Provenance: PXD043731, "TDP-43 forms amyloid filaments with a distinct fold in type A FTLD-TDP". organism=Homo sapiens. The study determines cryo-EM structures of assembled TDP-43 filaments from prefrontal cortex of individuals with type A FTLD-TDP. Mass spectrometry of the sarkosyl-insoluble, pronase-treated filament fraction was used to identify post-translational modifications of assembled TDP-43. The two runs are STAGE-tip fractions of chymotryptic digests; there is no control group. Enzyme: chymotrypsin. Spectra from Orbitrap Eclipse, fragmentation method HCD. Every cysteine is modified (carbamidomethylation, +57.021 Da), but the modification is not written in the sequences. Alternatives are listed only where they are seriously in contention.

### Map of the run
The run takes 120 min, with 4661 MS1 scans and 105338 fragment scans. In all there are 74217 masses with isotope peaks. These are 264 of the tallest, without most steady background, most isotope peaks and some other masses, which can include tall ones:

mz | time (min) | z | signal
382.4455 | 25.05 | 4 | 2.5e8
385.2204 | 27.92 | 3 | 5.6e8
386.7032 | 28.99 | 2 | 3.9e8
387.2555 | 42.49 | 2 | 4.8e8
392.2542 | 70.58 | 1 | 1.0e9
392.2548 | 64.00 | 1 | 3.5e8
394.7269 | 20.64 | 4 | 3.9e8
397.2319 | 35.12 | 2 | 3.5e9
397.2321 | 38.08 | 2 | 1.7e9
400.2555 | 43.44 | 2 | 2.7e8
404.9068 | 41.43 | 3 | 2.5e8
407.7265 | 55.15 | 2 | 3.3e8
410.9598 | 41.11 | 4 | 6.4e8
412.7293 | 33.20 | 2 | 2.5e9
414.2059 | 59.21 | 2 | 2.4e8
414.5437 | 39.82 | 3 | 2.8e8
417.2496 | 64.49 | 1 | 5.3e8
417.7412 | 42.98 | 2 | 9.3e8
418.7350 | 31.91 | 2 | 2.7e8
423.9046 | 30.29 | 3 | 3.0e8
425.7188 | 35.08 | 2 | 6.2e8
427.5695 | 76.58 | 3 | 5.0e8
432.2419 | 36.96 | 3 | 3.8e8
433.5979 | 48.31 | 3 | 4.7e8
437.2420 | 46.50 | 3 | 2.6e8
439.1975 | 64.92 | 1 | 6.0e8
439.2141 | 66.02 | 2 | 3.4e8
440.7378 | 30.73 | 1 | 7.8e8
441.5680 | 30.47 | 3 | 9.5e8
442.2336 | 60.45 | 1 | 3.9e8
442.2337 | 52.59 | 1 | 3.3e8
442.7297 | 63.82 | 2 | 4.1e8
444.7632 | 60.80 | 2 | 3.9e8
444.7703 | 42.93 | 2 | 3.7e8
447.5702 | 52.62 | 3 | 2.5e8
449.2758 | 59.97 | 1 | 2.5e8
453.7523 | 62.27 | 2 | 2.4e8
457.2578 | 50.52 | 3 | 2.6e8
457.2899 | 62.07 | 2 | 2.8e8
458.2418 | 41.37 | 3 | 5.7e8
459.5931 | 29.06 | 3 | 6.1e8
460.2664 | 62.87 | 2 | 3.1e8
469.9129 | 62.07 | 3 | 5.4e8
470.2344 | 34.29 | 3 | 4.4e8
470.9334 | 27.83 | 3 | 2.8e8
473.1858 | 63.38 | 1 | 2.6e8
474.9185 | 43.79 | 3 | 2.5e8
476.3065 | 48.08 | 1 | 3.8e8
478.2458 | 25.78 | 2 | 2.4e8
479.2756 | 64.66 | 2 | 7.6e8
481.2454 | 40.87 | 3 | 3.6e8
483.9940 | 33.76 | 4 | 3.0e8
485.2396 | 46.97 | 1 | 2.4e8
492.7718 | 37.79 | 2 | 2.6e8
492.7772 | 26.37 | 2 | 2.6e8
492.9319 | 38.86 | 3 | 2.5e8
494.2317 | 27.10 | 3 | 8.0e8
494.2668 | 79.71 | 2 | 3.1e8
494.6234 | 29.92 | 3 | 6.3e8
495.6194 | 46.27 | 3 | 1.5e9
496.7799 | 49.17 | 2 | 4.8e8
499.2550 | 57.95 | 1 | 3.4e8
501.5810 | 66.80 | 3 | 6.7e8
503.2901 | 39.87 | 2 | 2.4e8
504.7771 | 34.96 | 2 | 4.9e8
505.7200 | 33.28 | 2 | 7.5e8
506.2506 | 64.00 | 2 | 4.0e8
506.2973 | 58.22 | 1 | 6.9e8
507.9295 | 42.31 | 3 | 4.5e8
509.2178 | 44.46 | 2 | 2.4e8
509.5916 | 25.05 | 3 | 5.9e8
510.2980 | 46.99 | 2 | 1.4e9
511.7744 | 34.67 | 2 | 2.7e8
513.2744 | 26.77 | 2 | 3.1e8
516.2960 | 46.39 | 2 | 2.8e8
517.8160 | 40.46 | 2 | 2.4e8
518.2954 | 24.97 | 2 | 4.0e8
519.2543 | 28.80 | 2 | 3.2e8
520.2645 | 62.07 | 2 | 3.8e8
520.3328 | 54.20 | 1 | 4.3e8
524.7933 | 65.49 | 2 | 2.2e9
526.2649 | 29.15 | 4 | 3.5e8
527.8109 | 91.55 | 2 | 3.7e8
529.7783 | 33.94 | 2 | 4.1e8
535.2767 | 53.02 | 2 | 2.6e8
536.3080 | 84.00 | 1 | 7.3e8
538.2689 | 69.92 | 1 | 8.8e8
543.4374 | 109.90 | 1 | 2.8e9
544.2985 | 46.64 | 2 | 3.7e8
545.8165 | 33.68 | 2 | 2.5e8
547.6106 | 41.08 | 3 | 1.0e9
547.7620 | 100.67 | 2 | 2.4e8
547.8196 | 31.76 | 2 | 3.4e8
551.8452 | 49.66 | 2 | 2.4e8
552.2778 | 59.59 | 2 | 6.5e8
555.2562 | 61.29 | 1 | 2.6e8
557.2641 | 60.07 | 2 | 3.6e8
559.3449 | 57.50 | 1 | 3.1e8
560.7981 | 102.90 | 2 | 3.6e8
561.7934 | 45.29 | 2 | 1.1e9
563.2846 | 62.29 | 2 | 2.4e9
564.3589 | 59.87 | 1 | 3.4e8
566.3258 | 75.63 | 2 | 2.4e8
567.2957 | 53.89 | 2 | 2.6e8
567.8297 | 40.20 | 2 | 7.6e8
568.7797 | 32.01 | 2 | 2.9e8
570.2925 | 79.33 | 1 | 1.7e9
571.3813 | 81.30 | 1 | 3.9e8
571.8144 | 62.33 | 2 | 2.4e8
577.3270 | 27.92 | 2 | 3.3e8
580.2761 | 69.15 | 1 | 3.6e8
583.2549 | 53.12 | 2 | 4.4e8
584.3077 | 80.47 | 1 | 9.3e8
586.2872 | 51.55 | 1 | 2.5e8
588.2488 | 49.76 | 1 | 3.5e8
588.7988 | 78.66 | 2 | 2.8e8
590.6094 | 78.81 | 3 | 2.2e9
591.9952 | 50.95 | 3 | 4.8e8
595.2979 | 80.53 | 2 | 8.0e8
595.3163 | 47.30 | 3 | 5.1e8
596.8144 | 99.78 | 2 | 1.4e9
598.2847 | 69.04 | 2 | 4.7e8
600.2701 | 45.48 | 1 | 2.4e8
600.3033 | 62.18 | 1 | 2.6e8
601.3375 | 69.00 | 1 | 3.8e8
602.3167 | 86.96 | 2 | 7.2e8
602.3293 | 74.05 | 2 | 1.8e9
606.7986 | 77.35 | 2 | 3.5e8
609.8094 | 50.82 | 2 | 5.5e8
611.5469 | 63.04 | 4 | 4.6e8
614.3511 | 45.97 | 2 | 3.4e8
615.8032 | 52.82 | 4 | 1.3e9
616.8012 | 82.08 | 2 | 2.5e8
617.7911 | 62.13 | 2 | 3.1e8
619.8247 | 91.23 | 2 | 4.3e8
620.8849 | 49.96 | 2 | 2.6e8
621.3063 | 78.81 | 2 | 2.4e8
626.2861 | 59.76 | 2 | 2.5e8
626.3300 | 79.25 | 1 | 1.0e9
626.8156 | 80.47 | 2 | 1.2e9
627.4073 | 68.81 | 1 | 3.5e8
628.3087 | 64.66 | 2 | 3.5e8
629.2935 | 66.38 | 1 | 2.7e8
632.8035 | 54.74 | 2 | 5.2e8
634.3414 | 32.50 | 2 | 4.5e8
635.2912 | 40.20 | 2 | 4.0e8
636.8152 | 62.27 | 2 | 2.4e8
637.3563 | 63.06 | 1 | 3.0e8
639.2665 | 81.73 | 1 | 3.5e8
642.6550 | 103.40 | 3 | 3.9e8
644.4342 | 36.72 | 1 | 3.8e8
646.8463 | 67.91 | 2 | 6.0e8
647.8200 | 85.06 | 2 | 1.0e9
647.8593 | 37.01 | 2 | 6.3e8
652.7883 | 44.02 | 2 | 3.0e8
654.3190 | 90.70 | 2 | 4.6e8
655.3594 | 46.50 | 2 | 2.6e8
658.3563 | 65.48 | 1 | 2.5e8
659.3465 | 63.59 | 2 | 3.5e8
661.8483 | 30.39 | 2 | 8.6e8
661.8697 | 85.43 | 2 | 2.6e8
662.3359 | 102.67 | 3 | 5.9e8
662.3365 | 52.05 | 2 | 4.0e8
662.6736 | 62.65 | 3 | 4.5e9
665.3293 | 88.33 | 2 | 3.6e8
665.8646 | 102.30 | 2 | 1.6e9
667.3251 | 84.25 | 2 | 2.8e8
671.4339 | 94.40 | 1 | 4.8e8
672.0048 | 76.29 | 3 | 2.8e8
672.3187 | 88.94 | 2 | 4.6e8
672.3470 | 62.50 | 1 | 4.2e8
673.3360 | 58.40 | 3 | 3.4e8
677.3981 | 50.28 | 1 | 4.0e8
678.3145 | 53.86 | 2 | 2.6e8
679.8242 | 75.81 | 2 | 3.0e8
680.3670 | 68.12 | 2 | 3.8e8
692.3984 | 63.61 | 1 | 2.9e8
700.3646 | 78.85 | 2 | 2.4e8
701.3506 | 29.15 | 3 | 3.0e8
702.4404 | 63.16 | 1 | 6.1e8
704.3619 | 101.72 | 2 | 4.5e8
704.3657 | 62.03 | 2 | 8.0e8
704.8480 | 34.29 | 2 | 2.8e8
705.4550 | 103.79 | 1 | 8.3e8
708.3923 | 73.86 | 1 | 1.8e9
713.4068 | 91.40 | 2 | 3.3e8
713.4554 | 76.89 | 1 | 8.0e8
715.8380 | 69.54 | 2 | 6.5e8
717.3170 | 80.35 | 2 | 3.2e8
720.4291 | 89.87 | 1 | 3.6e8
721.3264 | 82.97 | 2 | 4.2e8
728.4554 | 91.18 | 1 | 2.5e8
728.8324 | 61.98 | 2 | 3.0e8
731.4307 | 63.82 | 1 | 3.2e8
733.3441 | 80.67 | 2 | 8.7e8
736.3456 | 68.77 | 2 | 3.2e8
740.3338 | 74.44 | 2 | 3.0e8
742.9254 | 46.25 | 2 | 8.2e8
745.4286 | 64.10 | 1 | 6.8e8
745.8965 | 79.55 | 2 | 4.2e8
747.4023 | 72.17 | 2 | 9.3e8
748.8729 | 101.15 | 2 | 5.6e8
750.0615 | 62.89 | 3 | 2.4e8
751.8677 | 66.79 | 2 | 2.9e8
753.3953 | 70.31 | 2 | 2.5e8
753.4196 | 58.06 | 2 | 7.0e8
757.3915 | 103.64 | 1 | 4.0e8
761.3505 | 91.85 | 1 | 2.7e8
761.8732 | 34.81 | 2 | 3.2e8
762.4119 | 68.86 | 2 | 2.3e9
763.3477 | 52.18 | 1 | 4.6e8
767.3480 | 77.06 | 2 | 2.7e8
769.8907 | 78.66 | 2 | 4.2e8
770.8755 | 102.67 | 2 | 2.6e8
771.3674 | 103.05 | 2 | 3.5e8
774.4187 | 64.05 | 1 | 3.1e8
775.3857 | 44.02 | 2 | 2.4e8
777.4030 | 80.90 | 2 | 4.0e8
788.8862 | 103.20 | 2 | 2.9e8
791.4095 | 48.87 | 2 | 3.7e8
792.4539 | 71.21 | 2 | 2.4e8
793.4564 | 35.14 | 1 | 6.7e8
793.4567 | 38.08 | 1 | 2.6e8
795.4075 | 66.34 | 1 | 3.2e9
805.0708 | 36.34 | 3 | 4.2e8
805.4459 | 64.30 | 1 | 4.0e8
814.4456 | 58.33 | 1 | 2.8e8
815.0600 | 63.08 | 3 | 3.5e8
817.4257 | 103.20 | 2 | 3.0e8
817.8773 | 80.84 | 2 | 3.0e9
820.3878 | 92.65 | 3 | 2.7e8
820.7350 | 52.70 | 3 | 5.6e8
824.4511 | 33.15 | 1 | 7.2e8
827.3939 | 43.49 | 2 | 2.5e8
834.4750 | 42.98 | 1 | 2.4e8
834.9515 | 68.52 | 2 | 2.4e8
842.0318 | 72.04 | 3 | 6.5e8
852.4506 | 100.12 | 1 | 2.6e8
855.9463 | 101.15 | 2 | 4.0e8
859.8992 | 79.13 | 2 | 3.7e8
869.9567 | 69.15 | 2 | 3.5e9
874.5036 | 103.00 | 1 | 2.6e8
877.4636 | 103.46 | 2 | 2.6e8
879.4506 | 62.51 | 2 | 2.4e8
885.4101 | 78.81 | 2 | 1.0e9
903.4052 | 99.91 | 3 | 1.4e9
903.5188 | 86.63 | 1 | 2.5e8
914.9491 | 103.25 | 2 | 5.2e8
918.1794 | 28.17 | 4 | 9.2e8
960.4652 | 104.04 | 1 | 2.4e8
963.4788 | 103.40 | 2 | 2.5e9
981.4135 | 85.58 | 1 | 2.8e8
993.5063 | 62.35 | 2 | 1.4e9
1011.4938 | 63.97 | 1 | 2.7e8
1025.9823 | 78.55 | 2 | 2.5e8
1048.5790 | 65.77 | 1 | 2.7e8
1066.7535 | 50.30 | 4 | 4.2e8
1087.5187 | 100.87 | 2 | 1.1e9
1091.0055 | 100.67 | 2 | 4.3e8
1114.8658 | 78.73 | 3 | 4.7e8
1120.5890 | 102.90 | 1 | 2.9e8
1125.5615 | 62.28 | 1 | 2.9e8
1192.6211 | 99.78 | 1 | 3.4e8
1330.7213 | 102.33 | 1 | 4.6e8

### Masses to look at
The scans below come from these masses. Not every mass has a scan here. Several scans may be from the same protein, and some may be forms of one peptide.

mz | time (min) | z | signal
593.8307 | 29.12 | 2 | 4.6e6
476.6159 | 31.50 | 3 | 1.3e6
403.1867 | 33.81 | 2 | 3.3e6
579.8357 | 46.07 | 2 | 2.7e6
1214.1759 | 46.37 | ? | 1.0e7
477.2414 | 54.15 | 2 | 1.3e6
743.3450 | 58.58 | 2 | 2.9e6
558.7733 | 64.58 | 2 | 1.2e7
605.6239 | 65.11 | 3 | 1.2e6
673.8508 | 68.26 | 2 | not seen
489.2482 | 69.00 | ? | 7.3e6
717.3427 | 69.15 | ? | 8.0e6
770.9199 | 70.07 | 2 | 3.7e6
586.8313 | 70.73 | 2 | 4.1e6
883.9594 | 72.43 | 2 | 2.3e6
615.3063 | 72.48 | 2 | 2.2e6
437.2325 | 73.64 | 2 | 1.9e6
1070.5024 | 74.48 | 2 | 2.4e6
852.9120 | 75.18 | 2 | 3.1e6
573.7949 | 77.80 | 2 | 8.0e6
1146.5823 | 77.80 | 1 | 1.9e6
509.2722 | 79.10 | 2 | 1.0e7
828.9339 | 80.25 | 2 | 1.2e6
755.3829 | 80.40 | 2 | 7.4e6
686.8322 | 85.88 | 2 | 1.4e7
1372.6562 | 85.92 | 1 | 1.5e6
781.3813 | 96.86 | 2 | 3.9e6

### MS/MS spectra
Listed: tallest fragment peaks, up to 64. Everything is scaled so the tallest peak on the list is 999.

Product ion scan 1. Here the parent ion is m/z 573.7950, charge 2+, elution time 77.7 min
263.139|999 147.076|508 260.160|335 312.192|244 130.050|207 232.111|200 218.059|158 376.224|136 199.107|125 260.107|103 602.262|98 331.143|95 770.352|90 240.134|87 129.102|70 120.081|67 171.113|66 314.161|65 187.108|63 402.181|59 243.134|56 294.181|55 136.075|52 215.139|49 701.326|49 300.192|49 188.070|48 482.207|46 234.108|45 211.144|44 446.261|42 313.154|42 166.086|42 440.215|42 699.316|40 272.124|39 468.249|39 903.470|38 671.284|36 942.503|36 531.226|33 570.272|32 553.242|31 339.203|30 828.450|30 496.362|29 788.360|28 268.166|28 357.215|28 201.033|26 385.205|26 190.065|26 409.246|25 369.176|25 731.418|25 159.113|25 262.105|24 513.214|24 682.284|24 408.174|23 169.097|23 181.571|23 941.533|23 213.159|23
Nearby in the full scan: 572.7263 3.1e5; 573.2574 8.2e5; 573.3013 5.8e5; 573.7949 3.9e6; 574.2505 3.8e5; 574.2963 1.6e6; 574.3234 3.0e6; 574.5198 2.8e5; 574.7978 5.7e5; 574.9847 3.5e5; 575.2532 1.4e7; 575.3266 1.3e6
Interpreted peaks: y1 (147.076) | y2 (260.160) | y4 (446.261) | b2 (218.059) | b3 (331.143) | b4 (402.181) | b5 (531.226) | b6 (602.262) | b7 (701.326) | b8 (788.360) | y1-NH3 (130.050) | y2-NH3 (243.134) | b5-H2O (513.214) | b8-H2O (770.352) | a2 (190.065) | int(AEA) (272.124) | int(SVI) (300.192) | int(AVSV) (357.215)
Top hit: GCLAEAVSVIQ
Match confidence: near certain
Could also be: none found
Protein: Very-long-chain (3R)-3-hydroxyacyl-CoA dehydratase 3 (HACD3, Q9P035)

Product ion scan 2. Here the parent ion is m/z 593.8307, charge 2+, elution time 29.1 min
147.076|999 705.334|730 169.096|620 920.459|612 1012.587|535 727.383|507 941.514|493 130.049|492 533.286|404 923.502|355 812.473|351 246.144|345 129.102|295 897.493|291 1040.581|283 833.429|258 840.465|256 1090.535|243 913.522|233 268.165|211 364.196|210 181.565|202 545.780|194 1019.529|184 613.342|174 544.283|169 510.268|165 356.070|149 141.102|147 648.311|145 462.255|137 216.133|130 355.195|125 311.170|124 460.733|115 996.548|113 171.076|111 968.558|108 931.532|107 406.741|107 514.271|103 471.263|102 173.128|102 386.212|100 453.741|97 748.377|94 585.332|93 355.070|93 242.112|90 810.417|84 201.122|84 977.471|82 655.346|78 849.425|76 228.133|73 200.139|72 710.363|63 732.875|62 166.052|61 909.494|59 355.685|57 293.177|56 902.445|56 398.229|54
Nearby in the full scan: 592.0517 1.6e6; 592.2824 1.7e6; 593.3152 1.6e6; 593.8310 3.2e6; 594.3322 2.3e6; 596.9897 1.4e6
Interpreted peaks: y1 (147.076) | y2 (246.144) | b3 (386.212) | b4 (514.271) | b5 (613.342) | b6 (727.383) | b6²⁺ (364.196) | b7 (840.465) | b8 (941.514) | b8²⁺ (471.263) | b9 (1040.581) | y1-NH3 (130.049) | y2-H2O (228.133) | b6-NH3 (710.363) | b6-NH3²⁺ (355.685) | b8-H2O (923.502) | b8-H2O²⁺ (462.255) | a7 (812.473) | a8 (913.522) | a9 (1012.587)
Top hit: TQRQVNITVQ
Match confidence: near certain
Could also be: none found
Protein: Very-long-chain (3R)-3-hydroxyacyl-CoA dehydratase 3 (HACD3, Q9P035)

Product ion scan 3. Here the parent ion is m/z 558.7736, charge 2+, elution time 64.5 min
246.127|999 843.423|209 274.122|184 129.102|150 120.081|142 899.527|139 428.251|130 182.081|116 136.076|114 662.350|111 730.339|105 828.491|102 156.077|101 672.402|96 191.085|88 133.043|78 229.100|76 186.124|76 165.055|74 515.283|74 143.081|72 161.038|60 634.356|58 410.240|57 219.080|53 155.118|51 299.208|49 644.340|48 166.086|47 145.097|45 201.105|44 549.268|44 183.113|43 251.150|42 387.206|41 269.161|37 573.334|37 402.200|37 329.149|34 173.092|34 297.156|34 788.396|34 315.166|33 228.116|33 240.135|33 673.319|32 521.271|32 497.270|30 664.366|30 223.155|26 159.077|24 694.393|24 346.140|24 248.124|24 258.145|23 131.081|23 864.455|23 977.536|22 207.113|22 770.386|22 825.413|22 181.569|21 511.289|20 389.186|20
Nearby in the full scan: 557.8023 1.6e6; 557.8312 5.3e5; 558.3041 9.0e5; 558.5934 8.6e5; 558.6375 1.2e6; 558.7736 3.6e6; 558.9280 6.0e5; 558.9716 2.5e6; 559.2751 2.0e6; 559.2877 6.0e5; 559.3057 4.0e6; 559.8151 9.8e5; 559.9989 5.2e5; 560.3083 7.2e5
Interpreted peaks: y1 (182.081) | y2 (329.149) | y5 (673.319) | y6 (730.339) | y7 (843.423) | b2 (274.122) | b3 (387.206) | b7 (788.396) | y7-H2O (825.413) | b7-H2O (770.386) | a1 (133.043) | a2 (246.127) | int(GK) (186.124) | int(KE-H2O) (240.135) | int(KE) (258.145) | int(GKE-H2O) (297.156) | int(LGK) (299.208) | int(GKE) (315.166) | int(GKES) (402.200) | int(LGKE) (428.251) | imm F (120.081) | imm Y (136.076)
Top hit: CILGKESFY
Match confidence: near certain
Could also be: none found
Protein: Very-long-chain (3R)-3-hydroxyacyl-CoA dehydratase 3 (HACD3, Q9P035)

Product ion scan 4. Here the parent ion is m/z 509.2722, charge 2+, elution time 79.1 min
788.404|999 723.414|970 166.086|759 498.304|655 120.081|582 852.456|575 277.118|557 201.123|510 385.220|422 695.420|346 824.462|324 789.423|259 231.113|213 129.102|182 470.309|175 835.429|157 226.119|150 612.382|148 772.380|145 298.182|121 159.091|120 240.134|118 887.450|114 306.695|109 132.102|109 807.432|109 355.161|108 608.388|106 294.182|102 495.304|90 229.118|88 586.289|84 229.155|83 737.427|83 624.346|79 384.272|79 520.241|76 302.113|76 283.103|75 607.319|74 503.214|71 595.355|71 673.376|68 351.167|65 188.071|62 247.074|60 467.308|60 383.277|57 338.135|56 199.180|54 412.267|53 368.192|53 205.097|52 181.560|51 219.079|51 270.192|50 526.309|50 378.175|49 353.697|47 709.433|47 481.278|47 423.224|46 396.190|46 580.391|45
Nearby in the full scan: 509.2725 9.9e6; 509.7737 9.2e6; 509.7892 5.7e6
Interpreted peaks: y1 (166.086) | y4 (520.241) | y6 (789.423) | b2 (229.118) | b3 (385.220) | b4 (498.304) | b5 (595.355) | b5²⁺ (298.182) | b6 (723.414) | b7 (852.456) | y2-H2O (277.118) | y4-NH3 (503.214) | b3-NH3 (368.192) | b4-NH3 (481.278) | b6-NH3²⁺ (353.697) | b7-NH3 (835.429) | a2 (201.123) | a4 (470.309) | a6 (695.420) | a7 (824.462) | int(PQ) (226.119) | int(IR) (270.192) | int(PQE) (355.161) | int(IRL) (383.277) | int(RLPQ) (495.304) | imm F (120.081)
Top hit: DIRLPQEF
Match confidence: near certain
Could also be: none found
Protein: Cyclin-dependent kinase 18 (CDK18, Q07002)

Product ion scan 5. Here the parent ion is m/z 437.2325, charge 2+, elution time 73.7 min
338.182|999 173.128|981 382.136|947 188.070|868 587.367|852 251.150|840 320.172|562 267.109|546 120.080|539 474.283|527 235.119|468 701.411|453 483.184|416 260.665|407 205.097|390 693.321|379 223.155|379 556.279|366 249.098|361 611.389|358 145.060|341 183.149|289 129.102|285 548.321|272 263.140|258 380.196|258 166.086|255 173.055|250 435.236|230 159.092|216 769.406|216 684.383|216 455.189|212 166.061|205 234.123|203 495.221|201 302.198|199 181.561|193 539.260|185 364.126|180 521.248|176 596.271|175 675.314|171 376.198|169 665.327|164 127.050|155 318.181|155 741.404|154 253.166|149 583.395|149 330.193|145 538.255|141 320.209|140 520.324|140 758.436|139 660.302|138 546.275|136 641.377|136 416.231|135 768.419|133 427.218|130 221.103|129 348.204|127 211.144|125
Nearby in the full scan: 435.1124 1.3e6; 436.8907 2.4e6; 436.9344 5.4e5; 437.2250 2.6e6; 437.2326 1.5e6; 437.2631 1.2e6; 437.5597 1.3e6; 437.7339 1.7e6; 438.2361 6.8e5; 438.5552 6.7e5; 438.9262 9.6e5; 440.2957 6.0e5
Interpreted peaks: y1 (205.097) | y2 (318.181) | y3 (474.283) | y4 (587.367) | y5 (701.411) | y6 (758.436) | b2 (173.055) | b5 (556.279) | y5-NH3 (684.383) | y6-NH3 (741.404) | b5-NH3 (539.260) | a2 (145.060) | imm W (159.092)
Top hit: DGNLRLW
Match confidence: near certain
Could also be: none found
Protein: DDB1- and CUL4-associated factor 11 (DCAF11, Q8TEB1)

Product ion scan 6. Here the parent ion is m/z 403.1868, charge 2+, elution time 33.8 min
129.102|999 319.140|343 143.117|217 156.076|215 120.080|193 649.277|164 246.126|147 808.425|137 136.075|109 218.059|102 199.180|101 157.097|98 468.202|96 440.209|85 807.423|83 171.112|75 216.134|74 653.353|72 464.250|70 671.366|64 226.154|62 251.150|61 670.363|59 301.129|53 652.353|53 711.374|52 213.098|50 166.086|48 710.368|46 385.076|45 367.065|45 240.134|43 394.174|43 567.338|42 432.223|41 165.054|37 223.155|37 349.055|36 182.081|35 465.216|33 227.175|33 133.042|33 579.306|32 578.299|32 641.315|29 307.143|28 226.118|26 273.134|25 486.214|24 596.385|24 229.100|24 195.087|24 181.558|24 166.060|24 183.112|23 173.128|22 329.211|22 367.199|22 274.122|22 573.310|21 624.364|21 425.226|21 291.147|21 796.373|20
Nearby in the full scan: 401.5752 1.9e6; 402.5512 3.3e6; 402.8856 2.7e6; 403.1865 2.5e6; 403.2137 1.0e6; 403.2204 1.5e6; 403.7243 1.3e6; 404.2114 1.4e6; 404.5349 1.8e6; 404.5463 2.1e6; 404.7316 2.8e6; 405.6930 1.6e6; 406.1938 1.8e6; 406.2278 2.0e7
Interpreted peaks: y1 (182.081) | y2 (319.140) | y3 (432.223) | y5 (649.277) | b2 (157.097) | y2-H2O (301.129) | a2 (129.102) | int(GCIH) (468.202) | imm C(cam) (133.042) | imm Y (136.075)
Top hit: GVGCIHY
Match confidence: very likely
Could also be: none found
Protein: Cyclin-dependent kinase 18 (CDK18, Q07002)

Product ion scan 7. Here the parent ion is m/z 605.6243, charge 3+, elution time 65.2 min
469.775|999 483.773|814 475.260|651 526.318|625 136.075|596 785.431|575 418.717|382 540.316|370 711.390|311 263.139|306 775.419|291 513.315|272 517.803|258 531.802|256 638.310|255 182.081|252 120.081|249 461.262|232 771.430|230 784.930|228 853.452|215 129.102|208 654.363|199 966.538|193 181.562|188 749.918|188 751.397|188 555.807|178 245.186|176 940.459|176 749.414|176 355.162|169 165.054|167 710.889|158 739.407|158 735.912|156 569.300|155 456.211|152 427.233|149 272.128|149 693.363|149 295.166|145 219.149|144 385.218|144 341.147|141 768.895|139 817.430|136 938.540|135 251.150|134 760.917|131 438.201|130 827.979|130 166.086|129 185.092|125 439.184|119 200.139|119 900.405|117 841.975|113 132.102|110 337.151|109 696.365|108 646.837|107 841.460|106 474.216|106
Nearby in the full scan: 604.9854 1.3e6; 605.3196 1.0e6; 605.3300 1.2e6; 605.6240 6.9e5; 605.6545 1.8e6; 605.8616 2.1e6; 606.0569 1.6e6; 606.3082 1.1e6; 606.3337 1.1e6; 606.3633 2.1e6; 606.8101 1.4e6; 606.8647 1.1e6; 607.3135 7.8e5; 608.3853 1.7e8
Interpreted peaks: y1 (132.102) | y9 (900.405) | b2 (251.150) | b5 (638.310) | b6 (751.397) | imm Y (136.075)
Top hit: IHICNIYGEGDTHTAL via the M+1 peak
Match confidence: likely
Could also be: none found
Protein: DDB1- and CUL4-associated factor 11 (DCAF11, Q8TEB1), if the peptide is right

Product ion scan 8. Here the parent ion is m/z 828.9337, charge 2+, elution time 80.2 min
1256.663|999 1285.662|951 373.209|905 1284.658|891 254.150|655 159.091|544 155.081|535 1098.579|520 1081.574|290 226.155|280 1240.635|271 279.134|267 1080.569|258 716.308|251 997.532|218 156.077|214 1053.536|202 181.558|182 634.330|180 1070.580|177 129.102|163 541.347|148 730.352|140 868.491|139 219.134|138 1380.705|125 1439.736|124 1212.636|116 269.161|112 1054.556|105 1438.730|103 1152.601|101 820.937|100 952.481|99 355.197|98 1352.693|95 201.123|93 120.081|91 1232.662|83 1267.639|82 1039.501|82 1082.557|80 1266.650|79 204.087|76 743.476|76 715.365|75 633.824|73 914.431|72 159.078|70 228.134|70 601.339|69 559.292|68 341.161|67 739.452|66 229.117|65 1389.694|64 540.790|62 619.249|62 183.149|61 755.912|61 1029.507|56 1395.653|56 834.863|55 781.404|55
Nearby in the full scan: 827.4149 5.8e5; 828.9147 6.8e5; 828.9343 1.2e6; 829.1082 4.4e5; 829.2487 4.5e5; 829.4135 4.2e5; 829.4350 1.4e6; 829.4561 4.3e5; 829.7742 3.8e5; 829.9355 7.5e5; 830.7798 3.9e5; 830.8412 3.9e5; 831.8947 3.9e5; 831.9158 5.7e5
Interpreted peaks: y2 (219.134) | y4 (373.209) | y5 (559.292) | b5 (541.347) | b7 (739.452) | b8 (868.491) | b9 (997.532) | b10 (1098.579) | b11 (1284.658) | b13 (1438.730) | y2-H2O (201.123) | y4-H2O (355.197) | b10-H2O (1080.569) | b10-H2O²⁺ (540.790) | b11-H2O (1266.650) | b11-NH3 (1267.639) | b11-H2O²⁺ (633.824) | a10 (1070.580) | a11 (1256.663) | int(PGV) (254.150) | int(WPG) (341.161) | imm W (159.091) | b10-H2O+i (1081.574) | b11+i (1285.662) | b13+i (1439.736)
Top hit: RLLGTPTEETWPGVT
Match confidence: near certain
Could also be: none found
Protein: Cyclin-dependent kinase 18 (CDK18, Q07002)

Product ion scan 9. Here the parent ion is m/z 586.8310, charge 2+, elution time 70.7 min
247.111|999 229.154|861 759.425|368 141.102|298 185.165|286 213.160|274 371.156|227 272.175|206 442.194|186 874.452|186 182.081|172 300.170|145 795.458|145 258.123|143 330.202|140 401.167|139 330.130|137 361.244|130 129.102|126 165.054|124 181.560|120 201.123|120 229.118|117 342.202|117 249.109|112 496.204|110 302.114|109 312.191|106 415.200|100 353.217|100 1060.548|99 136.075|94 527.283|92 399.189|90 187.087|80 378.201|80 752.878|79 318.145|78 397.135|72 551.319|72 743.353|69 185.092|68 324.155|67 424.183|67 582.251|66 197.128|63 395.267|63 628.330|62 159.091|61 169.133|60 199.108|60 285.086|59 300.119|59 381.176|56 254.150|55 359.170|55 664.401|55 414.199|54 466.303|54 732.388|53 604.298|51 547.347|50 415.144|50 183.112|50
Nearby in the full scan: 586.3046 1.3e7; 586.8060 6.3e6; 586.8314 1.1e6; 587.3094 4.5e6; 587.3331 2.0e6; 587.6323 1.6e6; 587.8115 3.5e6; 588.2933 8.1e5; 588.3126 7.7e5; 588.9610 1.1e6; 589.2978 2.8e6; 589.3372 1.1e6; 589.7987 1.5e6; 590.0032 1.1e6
Interpreted peaks: y1 (182.081) | y3 (378.201) | y5 (604.298) | y6 (732.388) | b2 (229.118) | b3 (342.202) | b7 (795.458) | a2 (201.123) | imm Y (136.075)
Top hit: LDLVKPEPVY
Match confidence: very likely
Could also be: none found
Protein: Very-long-chain (3R)-3-hydroxyacyl-CoA dehydratase 3 (HACD3, Q9P035)

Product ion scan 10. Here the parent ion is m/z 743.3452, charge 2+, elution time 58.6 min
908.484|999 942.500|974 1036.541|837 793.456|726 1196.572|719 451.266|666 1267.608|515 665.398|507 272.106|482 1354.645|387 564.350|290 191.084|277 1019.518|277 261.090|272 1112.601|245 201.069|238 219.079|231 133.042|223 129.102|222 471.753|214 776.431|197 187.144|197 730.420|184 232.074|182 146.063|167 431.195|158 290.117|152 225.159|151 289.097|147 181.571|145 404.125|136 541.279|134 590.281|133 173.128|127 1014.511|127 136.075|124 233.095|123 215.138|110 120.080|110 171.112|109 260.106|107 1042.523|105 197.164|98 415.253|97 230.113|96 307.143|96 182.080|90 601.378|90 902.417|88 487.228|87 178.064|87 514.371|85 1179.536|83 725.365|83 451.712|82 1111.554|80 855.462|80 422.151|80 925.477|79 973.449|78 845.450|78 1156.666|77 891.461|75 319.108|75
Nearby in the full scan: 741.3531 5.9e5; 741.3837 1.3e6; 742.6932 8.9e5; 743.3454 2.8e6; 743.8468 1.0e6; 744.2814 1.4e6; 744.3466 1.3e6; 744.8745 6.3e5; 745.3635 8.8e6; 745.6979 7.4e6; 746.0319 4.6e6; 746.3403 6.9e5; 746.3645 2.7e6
Interpreted peaks: y1 (182.080) | y3 (451.266) | y4 (564.350) | y5 (665.398) | y6 (793.456) | y7 (908.484) | y8 (1036.541) | y9 (1196.572) | y10 (1267.608) | y11 (1354.645) | b2 (219.079) | b3 (290.117) | y6-NH3 (776.431) | y7-NH3 (891.461) | y8-NH3 (1019.518) | y9-NH3 (1179.536) | y9-NH3²⁺ (590.281) | b2-H2O (201.069) | b3-H2O (272.106) | a2 (191.084) | int(TI-CO) (187.144) | int(TI) (215.138) | int(QT) (230.113) | int(AC) (232.074) | int(CQ) (289.097) | int(SAC) (319.108) | int(CQD) (404.125) | imm C(cam) (133.042) | imm Y (136.075)
Top hit: MSACQDQTIRLY
Match confidence: near certain
Could also be: none found
Protein: DDB1- and CUL4-associated factor 11 (DCAF11, Q8TEB1)

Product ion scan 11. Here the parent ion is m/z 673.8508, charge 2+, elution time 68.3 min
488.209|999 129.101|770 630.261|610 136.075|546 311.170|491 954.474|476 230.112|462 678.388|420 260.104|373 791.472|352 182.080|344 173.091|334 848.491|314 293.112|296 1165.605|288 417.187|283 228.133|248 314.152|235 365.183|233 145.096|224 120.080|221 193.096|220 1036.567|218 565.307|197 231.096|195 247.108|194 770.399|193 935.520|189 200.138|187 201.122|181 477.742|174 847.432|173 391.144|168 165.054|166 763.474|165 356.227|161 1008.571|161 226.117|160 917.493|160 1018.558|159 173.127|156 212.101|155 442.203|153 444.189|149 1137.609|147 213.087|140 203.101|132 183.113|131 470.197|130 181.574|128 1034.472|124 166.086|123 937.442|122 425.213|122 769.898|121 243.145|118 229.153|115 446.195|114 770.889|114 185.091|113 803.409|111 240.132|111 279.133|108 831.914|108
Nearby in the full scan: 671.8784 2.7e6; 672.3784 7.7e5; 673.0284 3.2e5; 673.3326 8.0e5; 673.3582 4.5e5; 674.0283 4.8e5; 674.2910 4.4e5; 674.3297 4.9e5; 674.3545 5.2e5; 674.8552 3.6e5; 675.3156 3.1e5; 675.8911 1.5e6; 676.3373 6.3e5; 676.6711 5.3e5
Interpreted peaks: y1 (182.080) | b5 (565.307) | b6 (678.388) | b7 (791.472) | b8 (848.491) | b9 (935.520) | b10 (1036.567) | b11 (1165.605) | y2-H2O (293.112) | b10-H2O (1018.558) | a7 (763.474) | a10 (1008.571) | a11 (1137.609) | imm Y (136.075)
Top hit: RPPDVLLGSTEY
Match confidence: near certain
Could also be: none found
Protein: Cyclin-dependent kinase 18 (CDK18, Q07002) (or a close relative)

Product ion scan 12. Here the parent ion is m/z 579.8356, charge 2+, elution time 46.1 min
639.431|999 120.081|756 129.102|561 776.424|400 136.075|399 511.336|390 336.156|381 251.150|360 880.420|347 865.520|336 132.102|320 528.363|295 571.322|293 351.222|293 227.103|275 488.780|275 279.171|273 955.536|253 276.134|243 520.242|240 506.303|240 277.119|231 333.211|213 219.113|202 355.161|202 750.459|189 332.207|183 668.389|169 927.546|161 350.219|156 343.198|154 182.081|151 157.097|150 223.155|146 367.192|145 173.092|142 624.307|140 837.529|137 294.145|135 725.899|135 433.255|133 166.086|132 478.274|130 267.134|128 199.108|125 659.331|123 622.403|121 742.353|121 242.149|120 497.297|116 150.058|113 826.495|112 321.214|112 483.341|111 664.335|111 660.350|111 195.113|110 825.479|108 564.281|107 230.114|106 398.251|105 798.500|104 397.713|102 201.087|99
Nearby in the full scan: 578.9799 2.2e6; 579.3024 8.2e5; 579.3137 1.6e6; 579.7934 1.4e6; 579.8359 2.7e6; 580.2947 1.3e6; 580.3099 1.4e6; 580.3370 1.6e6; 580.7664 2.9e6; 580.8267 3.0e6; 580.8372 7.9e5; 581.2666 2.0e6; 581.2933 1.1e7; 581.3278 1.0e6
Interpreted peaks: y1 (166.086) | y2 (294.145) | y4 (520.242) | b3 (398.251) | b4 (511.336) | b5 (639.431) | b7 (865.520) | b8²⁺ (497.297) | y2-H2O (276.134) | y2-NH3 (277.119) | b5-NH3 (622.403) | b8-NH3²⁺ (488.780) | a4 (483.341) | a7 (837.529) | parent-NH3²⁺ (571.322) | int(PEQ) (355.161) | imm F (120.081)
Top hit: RIQLKPEQF
Match confidence: very likely
Could also be: none found
Protein: 7SK snRNA methylphosphate capping enzyme (MEPCE, Q7L2J0)

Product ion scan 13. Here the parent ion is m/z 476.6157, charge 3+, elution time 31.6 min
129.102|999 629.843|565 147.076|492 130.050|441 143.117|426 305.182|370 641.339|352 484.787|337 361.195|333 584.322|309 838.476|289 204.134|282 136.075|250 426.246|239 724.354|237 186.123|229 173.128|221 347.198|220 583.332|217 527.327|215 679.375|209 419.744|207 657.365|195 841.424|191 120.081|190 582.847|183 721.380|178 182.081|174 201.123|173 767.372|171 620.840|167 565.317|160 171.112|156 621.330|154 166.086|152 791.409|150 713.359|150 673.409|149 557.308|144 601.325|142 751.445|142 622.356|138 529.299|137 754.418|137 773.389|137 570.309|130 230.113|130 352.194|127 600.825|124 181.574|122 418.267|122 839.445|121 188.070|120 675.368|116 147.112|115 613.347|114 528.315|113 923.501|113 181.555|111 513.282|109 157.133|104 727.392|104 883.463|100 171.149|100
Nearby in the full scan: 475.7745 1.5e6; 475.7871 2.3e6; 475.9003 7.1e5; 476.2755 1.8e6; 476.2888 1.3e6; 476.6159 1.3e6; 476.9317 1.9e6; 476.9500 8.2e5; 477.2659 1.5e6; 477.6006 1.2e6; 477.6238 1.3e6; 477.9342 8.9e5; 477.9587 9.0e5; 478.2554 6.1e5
Interpreted peaks: y1 (147.076) | y3 (347.198) | b8²⁺ (484.787) | y1-NH3 (130.050) | b10-H2O²⁺ (582.847) | b10-NH3²⁺ (583.332)
Top hit: KLTQRQVNITVQ
Match confidence: likely
Could also be: none found
Protein: Very-long-chain (3R)-3-hydroxyacyl-CoA dehydratase 3 (HACD3, Q9P035), if the peptide is right

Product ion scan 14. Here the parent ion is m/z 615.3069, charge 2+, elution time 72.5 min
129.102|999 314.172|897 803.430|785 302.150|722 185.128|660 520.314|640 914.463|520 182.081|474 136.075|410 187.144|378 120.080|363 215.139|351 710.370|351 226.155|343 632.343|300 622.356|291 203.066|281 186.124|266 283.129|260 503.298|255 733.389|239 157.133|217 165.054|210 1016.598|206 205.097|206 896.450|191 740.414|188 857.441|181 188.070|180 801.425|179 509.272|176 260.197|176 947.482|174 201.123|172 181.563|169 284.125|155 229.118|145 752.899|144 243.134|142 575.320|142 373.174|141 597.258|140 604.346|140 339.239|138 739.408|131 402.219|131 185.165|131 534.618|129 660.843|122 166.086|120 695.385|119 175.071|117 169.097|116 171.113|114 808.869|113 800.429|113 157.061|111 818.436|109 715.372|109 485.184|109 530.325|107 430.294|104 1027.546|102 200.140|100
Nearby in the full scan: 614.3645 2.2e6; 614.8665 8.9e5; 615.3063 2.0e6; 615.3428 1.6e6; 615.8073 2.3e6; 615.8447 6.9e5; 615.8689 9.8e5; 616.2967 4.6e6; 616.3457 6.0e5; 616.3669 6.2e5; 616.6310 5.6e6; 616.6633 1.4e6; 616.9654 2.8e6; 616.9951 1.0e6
Interpreted peaks: y1 (182.081) | y2 (283.129) | y6 (710.370) | y7 (857.441) | y8 (914.463) | y9 (1027.546) | b2 (203.066) | b4 (373.174) | b8 (818.436) | b9 (947.482) | y8-H2O (896.450) | b8-H2O (800.429) | a2 (175.071) | imm F (120.080) | imm Y (136.075)
Top hit: SDIGFGKLETY
Match confidence: near certain
Could also be: none found
Protein: Cyclin-dependent kinase 18 (CDK18, Q07002)

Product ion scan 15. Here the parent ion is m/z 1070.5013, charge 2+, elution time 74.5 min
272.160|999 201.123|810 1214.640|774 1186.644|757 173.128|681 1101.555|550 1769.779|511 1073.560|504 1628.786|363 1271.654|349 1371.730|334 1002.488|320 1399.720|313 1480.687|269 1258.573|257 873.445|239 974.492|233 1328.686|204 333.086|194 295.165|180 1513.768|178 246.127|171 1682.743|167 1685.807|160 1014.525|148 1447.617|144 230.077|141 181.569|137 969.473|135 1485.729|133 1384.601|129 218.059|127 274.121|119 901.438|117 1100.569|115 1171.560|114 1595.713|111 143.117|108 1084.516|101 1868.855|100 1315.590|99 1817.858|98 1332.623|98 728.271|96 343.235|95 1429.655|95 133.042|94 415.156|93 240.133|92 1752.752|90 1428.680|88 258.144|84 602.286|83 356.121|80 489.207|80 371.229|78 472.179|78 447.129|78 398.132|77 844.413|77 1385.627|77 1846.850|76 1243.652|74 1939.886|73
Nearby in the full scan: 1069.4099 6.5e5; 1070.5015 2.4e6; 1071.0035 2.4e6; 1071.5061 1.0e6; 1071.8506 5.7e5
Interpreted peaks: y2 (295.165) | y14 (1480.687) | y15 (1595.713) | y16 (1682.743) | y17 (1769.779) | y18 (1868.855) | y19 (1939.886) | b2 (201.123) | b3 (272.160) | b4 (371.229) | b9 (873.445) | b10 (1002.488) | b11 (1101.555) | b12 (1214.640) | b13 (1271.654) | b14 (1328.686) | b15 (1399.720) | b16 (1513.768) | b17 (1628.786) | b18 (1685.807) | y17-NH3 (1752.752) | a2 (173.128) | a4 (343.235) | a10 (974.492) | a11 (1073.560) | a12 (1186.644) | a15 (1371.730) | int(GC) (218.059) | int(ND) (230.077) | int(AVS-H2O) (240.133) | int(CL-CO) (246.127) | int(AVS) (258.144) | int(CL) (274.121) | int(DGC) (333.086) | int(NDGC) (447.129) | imm C(cam) (133.042)
Top hit: SIAVSSDGREVLGGANDGCLY
Match confidence: near certain
Could also be: none found
Protein: DDB1- and CUL4-associated factor 11 (DCAF11, Q8TEB1)

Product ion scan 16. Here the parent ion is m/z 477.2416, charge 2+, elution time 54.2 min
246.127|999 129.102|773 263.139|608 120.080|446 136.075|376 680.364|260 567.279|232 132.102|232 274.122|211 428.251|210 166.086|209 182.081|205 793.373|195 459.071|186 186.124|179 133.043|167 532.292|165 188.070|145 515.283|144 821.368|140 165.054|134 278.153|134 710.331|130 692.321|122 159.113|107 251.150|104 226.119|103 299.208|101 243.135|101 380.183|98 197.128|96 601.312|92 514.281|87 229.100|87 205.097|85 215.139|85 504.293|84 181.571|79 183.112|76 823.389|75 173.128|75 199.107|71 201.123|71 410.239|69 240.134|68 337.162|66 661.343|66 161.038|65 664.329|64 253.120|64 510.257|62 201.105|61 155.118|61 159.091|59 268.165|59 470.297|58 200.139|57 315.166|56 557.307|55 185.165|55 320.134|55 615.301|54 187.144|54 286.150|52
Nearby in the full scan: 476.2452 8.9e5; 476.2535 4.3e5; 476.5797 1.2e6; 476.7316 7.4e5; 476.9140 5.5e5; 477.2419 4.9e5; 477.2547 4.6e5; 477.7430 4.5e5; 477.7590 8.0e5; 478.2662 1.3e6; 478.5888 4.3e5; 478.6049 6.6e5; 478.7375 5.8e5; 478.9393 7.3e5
Against scan 3, this peptide measures about 163.06 Da lighter. The peaks in common include scan 3's b2. Moved by the same mass: that scan's y2 to 166.086 (y1 here), y5 to 510.257 (y4 here), y6 to 567.279 (y5 here), y7 to 680.364 (y6 here).
Interpreted peaks: y1 (166.086) | y2 (253.120) | y4 (510.257) | y5 (567.279) | y6 (680.364) | b2 (274.122) | b5-NH3²⁺ (278.153) | a1 (133.043) | a2 (246.127) | int(LGK) (299.208) | int(GKE) (315.166) | int(LGKE) (428.251) | imm F (120.080)
Top hit: CILGKESF
Match confidence: very likely
Could also be: none found
Protein: Very-long-chain (3R)-3-hydroxyacyl-CoA dehydratase 3 (HACD3, Q9P035)

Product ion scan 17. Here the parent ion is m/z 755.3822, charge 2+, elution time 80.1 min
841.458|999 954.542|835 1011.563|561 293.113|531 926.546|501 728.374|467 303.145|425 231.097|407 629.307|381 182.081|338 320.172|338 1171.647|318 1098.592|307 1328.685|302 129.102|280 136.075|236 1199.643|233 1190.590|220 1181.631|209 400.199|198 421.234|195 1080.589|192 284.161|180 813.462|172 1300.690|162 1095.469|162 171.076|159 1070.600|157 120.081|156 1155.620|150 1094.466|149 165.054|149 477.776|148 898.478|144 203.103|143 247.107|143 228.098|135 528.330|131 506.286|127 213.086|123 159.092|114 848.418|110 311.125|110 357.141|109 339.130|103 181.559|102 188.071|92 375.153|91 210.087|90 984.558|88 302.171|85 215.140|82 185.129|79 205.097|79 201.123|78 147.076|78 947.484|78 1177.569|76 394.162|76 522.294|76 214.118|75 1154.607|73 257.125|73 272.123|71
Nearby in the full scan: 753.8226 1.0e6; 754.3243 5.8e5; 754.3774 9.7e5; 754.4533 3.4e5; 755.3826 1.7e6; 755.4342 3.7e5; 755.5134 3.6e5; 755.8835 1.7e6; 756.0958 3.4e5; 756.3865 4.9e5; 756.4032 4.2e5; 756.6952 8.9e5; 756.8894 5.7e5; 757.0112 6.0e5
Compared with scan 11, this peptide measures about 163.06 Da heavier. The peaks in common include scan 11's y1. Shifted by that mass: scan 11's b5 to 728.374 (b6 here), b6 to 841.458 (b7 here), b7 to 954.542 (b8 here), b8 to 1011.563 (b9 here), b9 to 1098.592 (b10 here).
Interpreted peaks: y1 (182.081) | y2 (311.125) | y11 (1190.590) | b2 (320.172) | b5 (629.307) | b6 (728.374) | b7 (841.458) | b7²⁺ (421.234) | b8 (954.542) | b8²⁺ (477.776) | b9 (1011.563) | b9²⁺ (506.286) | b10 (1098.592) | b11 (1199.643) | b12 (1328.685) | y2-H2O (293.113) | y3-H2O (394.162) | b2-NH3 (303.145) | b3-NH3 (400.199) | b10-H2O (1080.589) | b11-H2O (1181.631) | a7 (813.462) | a8 (926.546) | a10 (1070.600) | a11 (1171.647) | a12 (1300.690) | int(TE-CO) (203.103) | int(PD) (213.086) | int(TE) (231.097) | int(GSTE) (375.153) | int(PPDVL) (522.294) | imm Y (136.075)
Top hit: YRPPDVLLGSTEY
Match confidence: near certain
Could also be: none found
Protein: Cyclin-dependent kinase 18 (CDK18, Q07002) (or a close relative)

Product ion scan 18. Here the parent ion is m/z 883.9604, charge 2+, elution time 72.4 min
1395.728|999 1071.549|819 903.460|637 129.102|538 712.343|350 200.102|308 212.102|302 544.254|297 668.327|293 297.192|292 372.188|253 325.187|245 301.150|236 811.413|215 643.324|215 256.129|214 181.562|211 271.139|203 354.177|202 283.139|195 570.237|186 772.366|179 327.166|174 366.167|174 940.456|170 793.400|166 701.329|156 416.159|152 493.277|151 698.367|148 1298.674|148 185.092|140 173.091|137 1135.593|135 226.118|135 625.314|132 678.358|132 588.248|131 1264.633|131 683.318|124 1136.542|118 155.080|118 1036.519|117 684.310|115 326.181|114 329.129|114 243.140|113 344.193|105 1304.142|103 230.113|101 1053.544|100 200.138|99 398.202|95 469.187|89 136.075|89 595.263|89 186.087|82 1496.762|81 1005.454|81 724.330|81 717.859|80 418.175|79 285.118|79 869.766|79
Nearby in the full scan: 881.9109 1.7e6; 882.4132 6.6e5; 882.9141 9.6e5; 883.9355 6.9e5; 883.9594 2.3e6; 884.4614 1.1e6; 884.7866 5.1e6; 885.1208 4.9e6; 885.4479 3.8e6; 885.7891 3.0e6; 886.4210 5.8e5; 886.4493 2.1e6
Interpreted peaks: y8 (903.460) | y10 (1071.549) | y13 (1298.674) | y14 (1395.728) | y14²⁺ (698.367) | y15 (1496.762) | b3 (200.102) | b4 (271.139) | b5 (372.188) | y10-H2O (1053.544) | y17-NH3²⁺ (811.413) | b5-H2O (354.177) | b9-H2O (678.358) | a5 (344.193) | int(PGG) (212.102) | int(TPG) (256.129) | int(PGGL) (325.187) | int(ATPG) (327.166) | int(APC) (329.129) | int(PCAS) (416.159) | int(PGGLPA) (493.277) | int(PCASK) (544.254) | int(PCASKV) (643.324)
Top hit: GAAATPGGLPAPCASKVEL
Match confidence: very likely
Could also be: none found
Protein: Copine-7 (CPNE7, Q9UBL6)

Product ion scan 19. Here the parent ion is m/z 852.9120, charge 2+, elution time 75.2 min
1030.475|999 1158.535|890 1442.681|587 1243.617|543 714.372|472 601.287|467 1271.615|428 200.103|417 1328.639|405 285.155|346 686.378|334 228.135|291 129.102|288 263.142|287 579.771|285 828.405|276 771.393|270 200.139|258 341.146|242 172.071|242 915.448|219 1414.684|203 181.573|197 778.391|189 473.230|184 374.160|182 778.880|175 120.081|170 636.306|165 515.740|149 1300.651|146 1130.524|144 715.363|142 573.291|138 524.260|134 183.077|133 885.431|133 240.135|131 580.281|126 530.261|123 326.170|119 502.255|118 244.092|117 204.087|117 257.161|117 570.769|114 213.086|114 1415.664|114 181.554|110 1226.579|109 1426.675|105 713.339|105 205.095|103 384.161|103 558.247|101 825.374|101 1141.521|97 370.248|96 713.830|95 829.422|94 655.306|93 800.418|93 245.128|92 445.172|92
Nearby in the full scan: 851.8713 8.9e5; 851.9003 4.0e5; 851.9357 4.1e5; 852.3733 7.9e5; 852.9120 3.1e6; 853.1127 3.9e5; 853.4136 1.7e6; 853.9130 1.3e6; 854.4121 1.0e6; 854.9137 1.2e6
Interpreted peaks: y2 (263.142) | b3 (374.160) | b4 (473.230) | b5 (601.287) | b6 (714.372) | b7 (771.393) | b9 (915.448) | b10 (1030.475) | b10²⁺ (515.740) | b11 (1158.535) | b11²⁺ (579.771) | b12 (1271.615) | b12²⁺ (636.306) | b13 (1328.639) | b14 (1442.681) | b15²⁺ (778.391) | y5-NH3 (530.261) | b11-H2O²⁺ (570.769) | b14-NH3²⁺ (713.339) | a5 (573.291) | a6 (686.378) | a12 (1243.617) | a13 (1300.651) | a14 (1414.684) | int(GN) (172.071) | int(VQ-CO) (200.139) | int(VQ) (228.135) | int(DQ) (244.092) | int(LGN) (285.155)
Top hit: GCRVQLGGSDQLGNIM
Match confidence: near certain
Could also be: none found
Protein: Tyrosine--tRNA ligase, mitochondrial (YARS2, Q9Y2Z4)

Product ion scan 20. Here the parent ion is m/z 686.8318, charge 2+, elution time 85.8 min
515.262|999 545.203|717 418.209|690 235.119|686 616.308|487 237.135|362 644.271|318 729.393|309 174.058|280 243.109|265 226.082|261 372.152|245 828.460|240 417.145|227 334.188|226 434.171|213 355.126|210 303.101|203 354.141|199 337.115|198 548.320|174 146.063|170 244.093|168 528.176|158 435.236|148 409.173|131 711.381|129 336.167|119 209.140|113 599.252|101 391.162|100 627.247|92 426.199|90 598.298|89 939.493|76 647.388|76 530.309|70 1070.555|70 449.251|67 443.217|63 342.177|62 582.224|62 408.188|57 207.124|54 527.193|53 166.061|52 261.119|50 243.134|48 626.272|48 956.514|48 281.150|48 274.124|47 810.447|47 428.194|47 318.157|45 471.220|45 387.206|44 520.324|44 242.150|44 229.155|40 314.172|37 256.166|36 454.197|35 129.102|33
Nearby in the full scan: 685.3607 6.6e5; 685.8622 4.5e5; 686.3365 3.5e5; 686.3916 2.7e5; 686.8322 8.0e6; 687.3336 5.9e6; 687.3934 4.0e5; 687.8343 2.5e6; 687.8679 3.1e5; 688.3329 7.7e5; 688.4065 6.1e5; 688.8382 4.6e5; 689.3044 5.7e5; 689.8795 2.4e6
Interpreted peaks: y2 (281.150) | y3 (418.209) | y4 (515.262) | y5 (616.308) | y6 (729.393) | y7 (828.460) | y8 (956.514) | y9 (1070.555) | b1 (174.058) | b2 (303.101) | b3 (417.145) | b4 (545.203) | b5 (644.271) | y5-H2O (598.298) | y6-H2O (711.381) | y7-H2O (810.447) | y8-NH3 (939.493) | b4-H2O (527.193) | b4-NH3 (528.176) | b5-NH3 (627.247) | a1 (146.063) | int(PH-CO) (207.124) | int(HV-CO) (209.140) | int(EN-H2O) (226.082) | int(PH) (235.119) | int(HV) (237.135) | int(NQ) (243.109) | int(EN) (244.093) | int(TPH-H2O) (318.157) | int(PHV) (334.188) | int(TPH) (336.167) | int(NQV) (342.177) | int(ENQ-H2O) (354.141) | int(ENQ) (372.152) | int(TPHV) (435.236) | int(LTPH) (449.251) | int(ENQV) (471.220)
Top hit: [Acetyl]-MENQVLTPHVY
Match confidence: near certain
Could also be: none found
Protein: Very-long-chain (3R)-3-hydroxyacyl-CoA dehydratase 3 (HACD3, Q9P035)

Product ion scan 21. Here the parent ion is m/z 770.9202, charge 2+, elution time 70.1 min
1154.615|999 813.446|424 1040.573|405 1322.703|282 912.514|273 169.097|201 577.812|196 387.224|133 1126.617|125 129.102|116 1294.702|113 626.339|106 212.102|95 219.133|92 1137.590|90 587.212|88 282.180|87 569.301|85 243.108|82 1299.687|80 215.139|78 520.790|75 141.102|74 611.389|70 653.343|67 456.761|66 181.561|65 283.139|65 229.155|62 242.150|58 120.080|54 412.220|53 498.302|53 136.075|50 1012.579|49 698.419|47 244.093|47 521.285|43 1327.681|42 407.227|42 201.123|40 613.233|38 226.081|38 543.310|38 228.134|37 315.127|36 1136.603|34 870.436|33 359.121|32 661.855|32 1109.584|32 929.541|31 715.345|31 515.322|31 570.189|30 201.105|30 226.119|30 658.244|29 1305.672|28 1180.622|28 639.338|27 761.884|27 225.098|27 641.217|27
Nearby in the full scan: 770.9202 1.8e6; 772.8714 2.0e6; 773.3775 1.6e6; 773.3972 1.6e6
Interpreted peaks: y2 (219.133) | y4 (387.224) | b4 (498.302) | b5 (611.389) | b6 (698.419) | b7 (813.446) | b7²⁺ (407.227) | b8 (912.514) | b8²⁺ (456.761) | b9 (1040.573) | b9²⁺ (520.790) | b10 (1154.615) | b10²⁺ (577.812) | b11²⁺ (626.339) | b12 (1322.703) | b12²⁺ (661.855) | y2-H2O (201.123) | b10-H2O (1136.603) | b10-NH3 (1137.590) | b10-NH3²⁺ (569.301) | b12-NH3 (1305.672) | b12-NH3²⁺ (653.343) | a9 (1012.579) | a10 (1126.617) | int(PA-CO) (141.102) | int(PA) (169.097) | int(NP) (212.102) | int(VQ) (228.134) | int(QN) (243.108) | int(PAI) (282.180) | int(NPA) (283.139)
Top hit: LRVELSDVQNPAIS
Match confidence: near certain
Could also be: none found
Protein: Very-long-chain (3R)-3-hydroxyacyl-CoA dehydratase 3 (HACD3, Q9P035)

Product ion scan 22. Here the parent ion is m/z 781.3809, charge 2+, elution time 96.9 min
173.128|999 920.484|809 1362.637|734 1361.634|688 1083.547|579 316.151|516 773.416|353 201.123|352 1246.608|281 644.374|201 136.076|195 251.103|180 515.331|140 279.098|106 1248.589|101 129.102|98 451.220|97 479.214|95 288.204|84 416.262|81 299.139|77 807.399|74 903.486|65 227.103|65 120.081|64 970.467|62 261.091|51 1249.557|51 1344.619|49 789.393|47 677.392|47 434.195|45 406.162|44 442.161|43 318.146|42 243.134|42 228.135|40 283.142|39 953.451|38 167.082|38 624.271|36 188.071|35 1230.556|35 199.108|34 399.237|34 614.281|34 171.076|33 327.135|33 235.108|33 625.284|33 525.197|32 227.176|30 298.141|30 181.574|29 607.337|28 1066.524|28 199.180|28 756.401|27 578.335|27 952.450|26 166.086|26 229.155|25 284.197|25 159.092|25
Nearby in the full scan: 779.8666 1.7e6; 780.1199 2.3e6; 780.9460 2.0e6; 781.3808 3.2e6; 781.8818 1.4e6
Interpreted peaks: y2 (288.204) | y3 (416.262) | y4 (515.331) | y5 (644.374) | y6 (773.416) | y7 (920.484) | y8 (1083.547) | y9 (1246.608) | y10 (1361.634) | b2 (201.123) | b3 (316.151) | b4 (479.214) | y3-NH3 (399.237) | y8-NH3 (1066.524) | y10-NH3 (1344.619) | b3-H2O (298.141) | b5-H2O (624.271) | a2 (173.128) | a4 (451.220) | int(VQ) (228.135) | int(DY-CO) (251.103) | int(DY) (279.098) | int(YY-CO) (299.139) | int(YY) (327.135) | int(FEE) (406.162) | int(DYY) (442.161) | imm F (120.081) | imm Y (136.076) | y10+i (1362.637)
Top hit: TVDYYFEEVQRL
Match confidence: near certain
Could also be: none found
Protein: Copine-7 (CPNE7, Q9UBL6)

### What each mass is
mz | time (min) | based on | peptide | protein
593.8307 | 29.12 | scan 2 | TQRQVNITVQ | HACD3
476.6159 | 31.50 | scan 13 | KLTQRQVNITVQ (uncertain) | HACD3, if the peptide is right
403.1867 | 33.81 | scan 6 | GVGCIHY | CDK18
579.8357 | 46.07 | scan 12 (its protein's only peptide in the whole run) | RIQLKPEQF | MEPCE (rests on one peptide)
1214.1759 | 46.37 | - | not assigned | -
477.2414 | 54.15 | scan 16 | CILGKESF | HACD3
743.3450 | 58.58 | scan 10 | MSACQDQTIRLY | DCAF11
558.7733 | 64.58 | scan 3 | CILGKESFY | HACD3
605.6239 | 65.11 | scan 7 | IHICNIYGEGDTHTAL via the M+1 peak (uncertain) | DCAF11, if the peptide is right
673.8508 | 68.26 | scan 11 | RPPDVLLGSTEY | CDK18 (or a close relative)
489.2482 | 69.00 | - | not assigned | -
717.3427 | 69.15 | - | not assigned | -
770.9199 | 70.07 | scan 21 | LRVELSDVQNPAIS | HACD3
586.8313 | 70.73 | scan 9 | LDLVKPEPVY | HACD3
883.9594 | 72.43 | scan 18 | GAAATPGGLPAPCASKVEL | CPNE7
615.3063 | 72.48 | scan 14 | SDIGFGKLETY | CDK18
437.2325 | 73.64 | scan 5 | DGNLRLW | DCAF11
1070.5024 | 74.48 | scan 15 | SIAVSSDGREVLGGANDGCLY | DCAF11
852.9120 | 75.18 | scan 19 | GCRVQLGGSDQLGNIM | YARS2
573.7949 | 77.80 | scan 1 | GCLAEAVSVIQ | HACD3
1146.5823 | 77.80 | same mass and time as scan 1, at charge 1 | GCLAEAVSVIQ | HACD3
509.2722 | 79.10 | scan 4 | DIRLPQEF | CDK18
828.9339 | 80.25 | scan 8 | RLLGTPTEETWPGVT | CDK18
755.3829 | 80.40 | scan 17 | YRPPDVLLGSTEY | CDK18 (or a close relative)
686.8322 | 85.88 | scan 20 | [Acetyl]-MENQVLTPHVY | HACD3
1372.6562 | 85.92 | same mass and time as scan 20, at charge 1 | [Acetyl]-MENQVLTPHVY | HACD3
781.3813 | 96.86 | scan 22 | TVDYYFEEVQRL | CPNE7

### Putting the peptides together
- Scans 1, 2, 3, 9, 16, 20 and 21: 7 peptides of Very-long-chain (3R)-3-hydroxyacyl-CoA dehydratase 3 (HACD3, Q9P035). These scans cover residues 1-11, 21-34, 62-71, 74-83, 173-181 and 289-299 of its 362 residues. Scan 13 may belong here too.
- Scans 4, 6, 8, 11, 14 and 17: 6 peptides of Cyclin-dependent kinase 18 (CDK18, Q07002). These scans cover residues 102-109, 134-144, 306-318, 326-332 and 355-369 of its 474 residues. 2 of the peptides could also come from a close relative.
- Scans 5, 10 and 15: 3 peptides of DDB1- and CUL4-associated factor 11 (DCAF11, Q8TEB1). These scans cover residues 188-199, 270-290 and 504-510 of its 546 residues. Scan 7 may belong here too.
- Scans 18 and 22: 2 peptides of Copine-7 (CPNE7, Q9UBL6). These scans cover residues 8-26 and 78-89 of its 633 residues.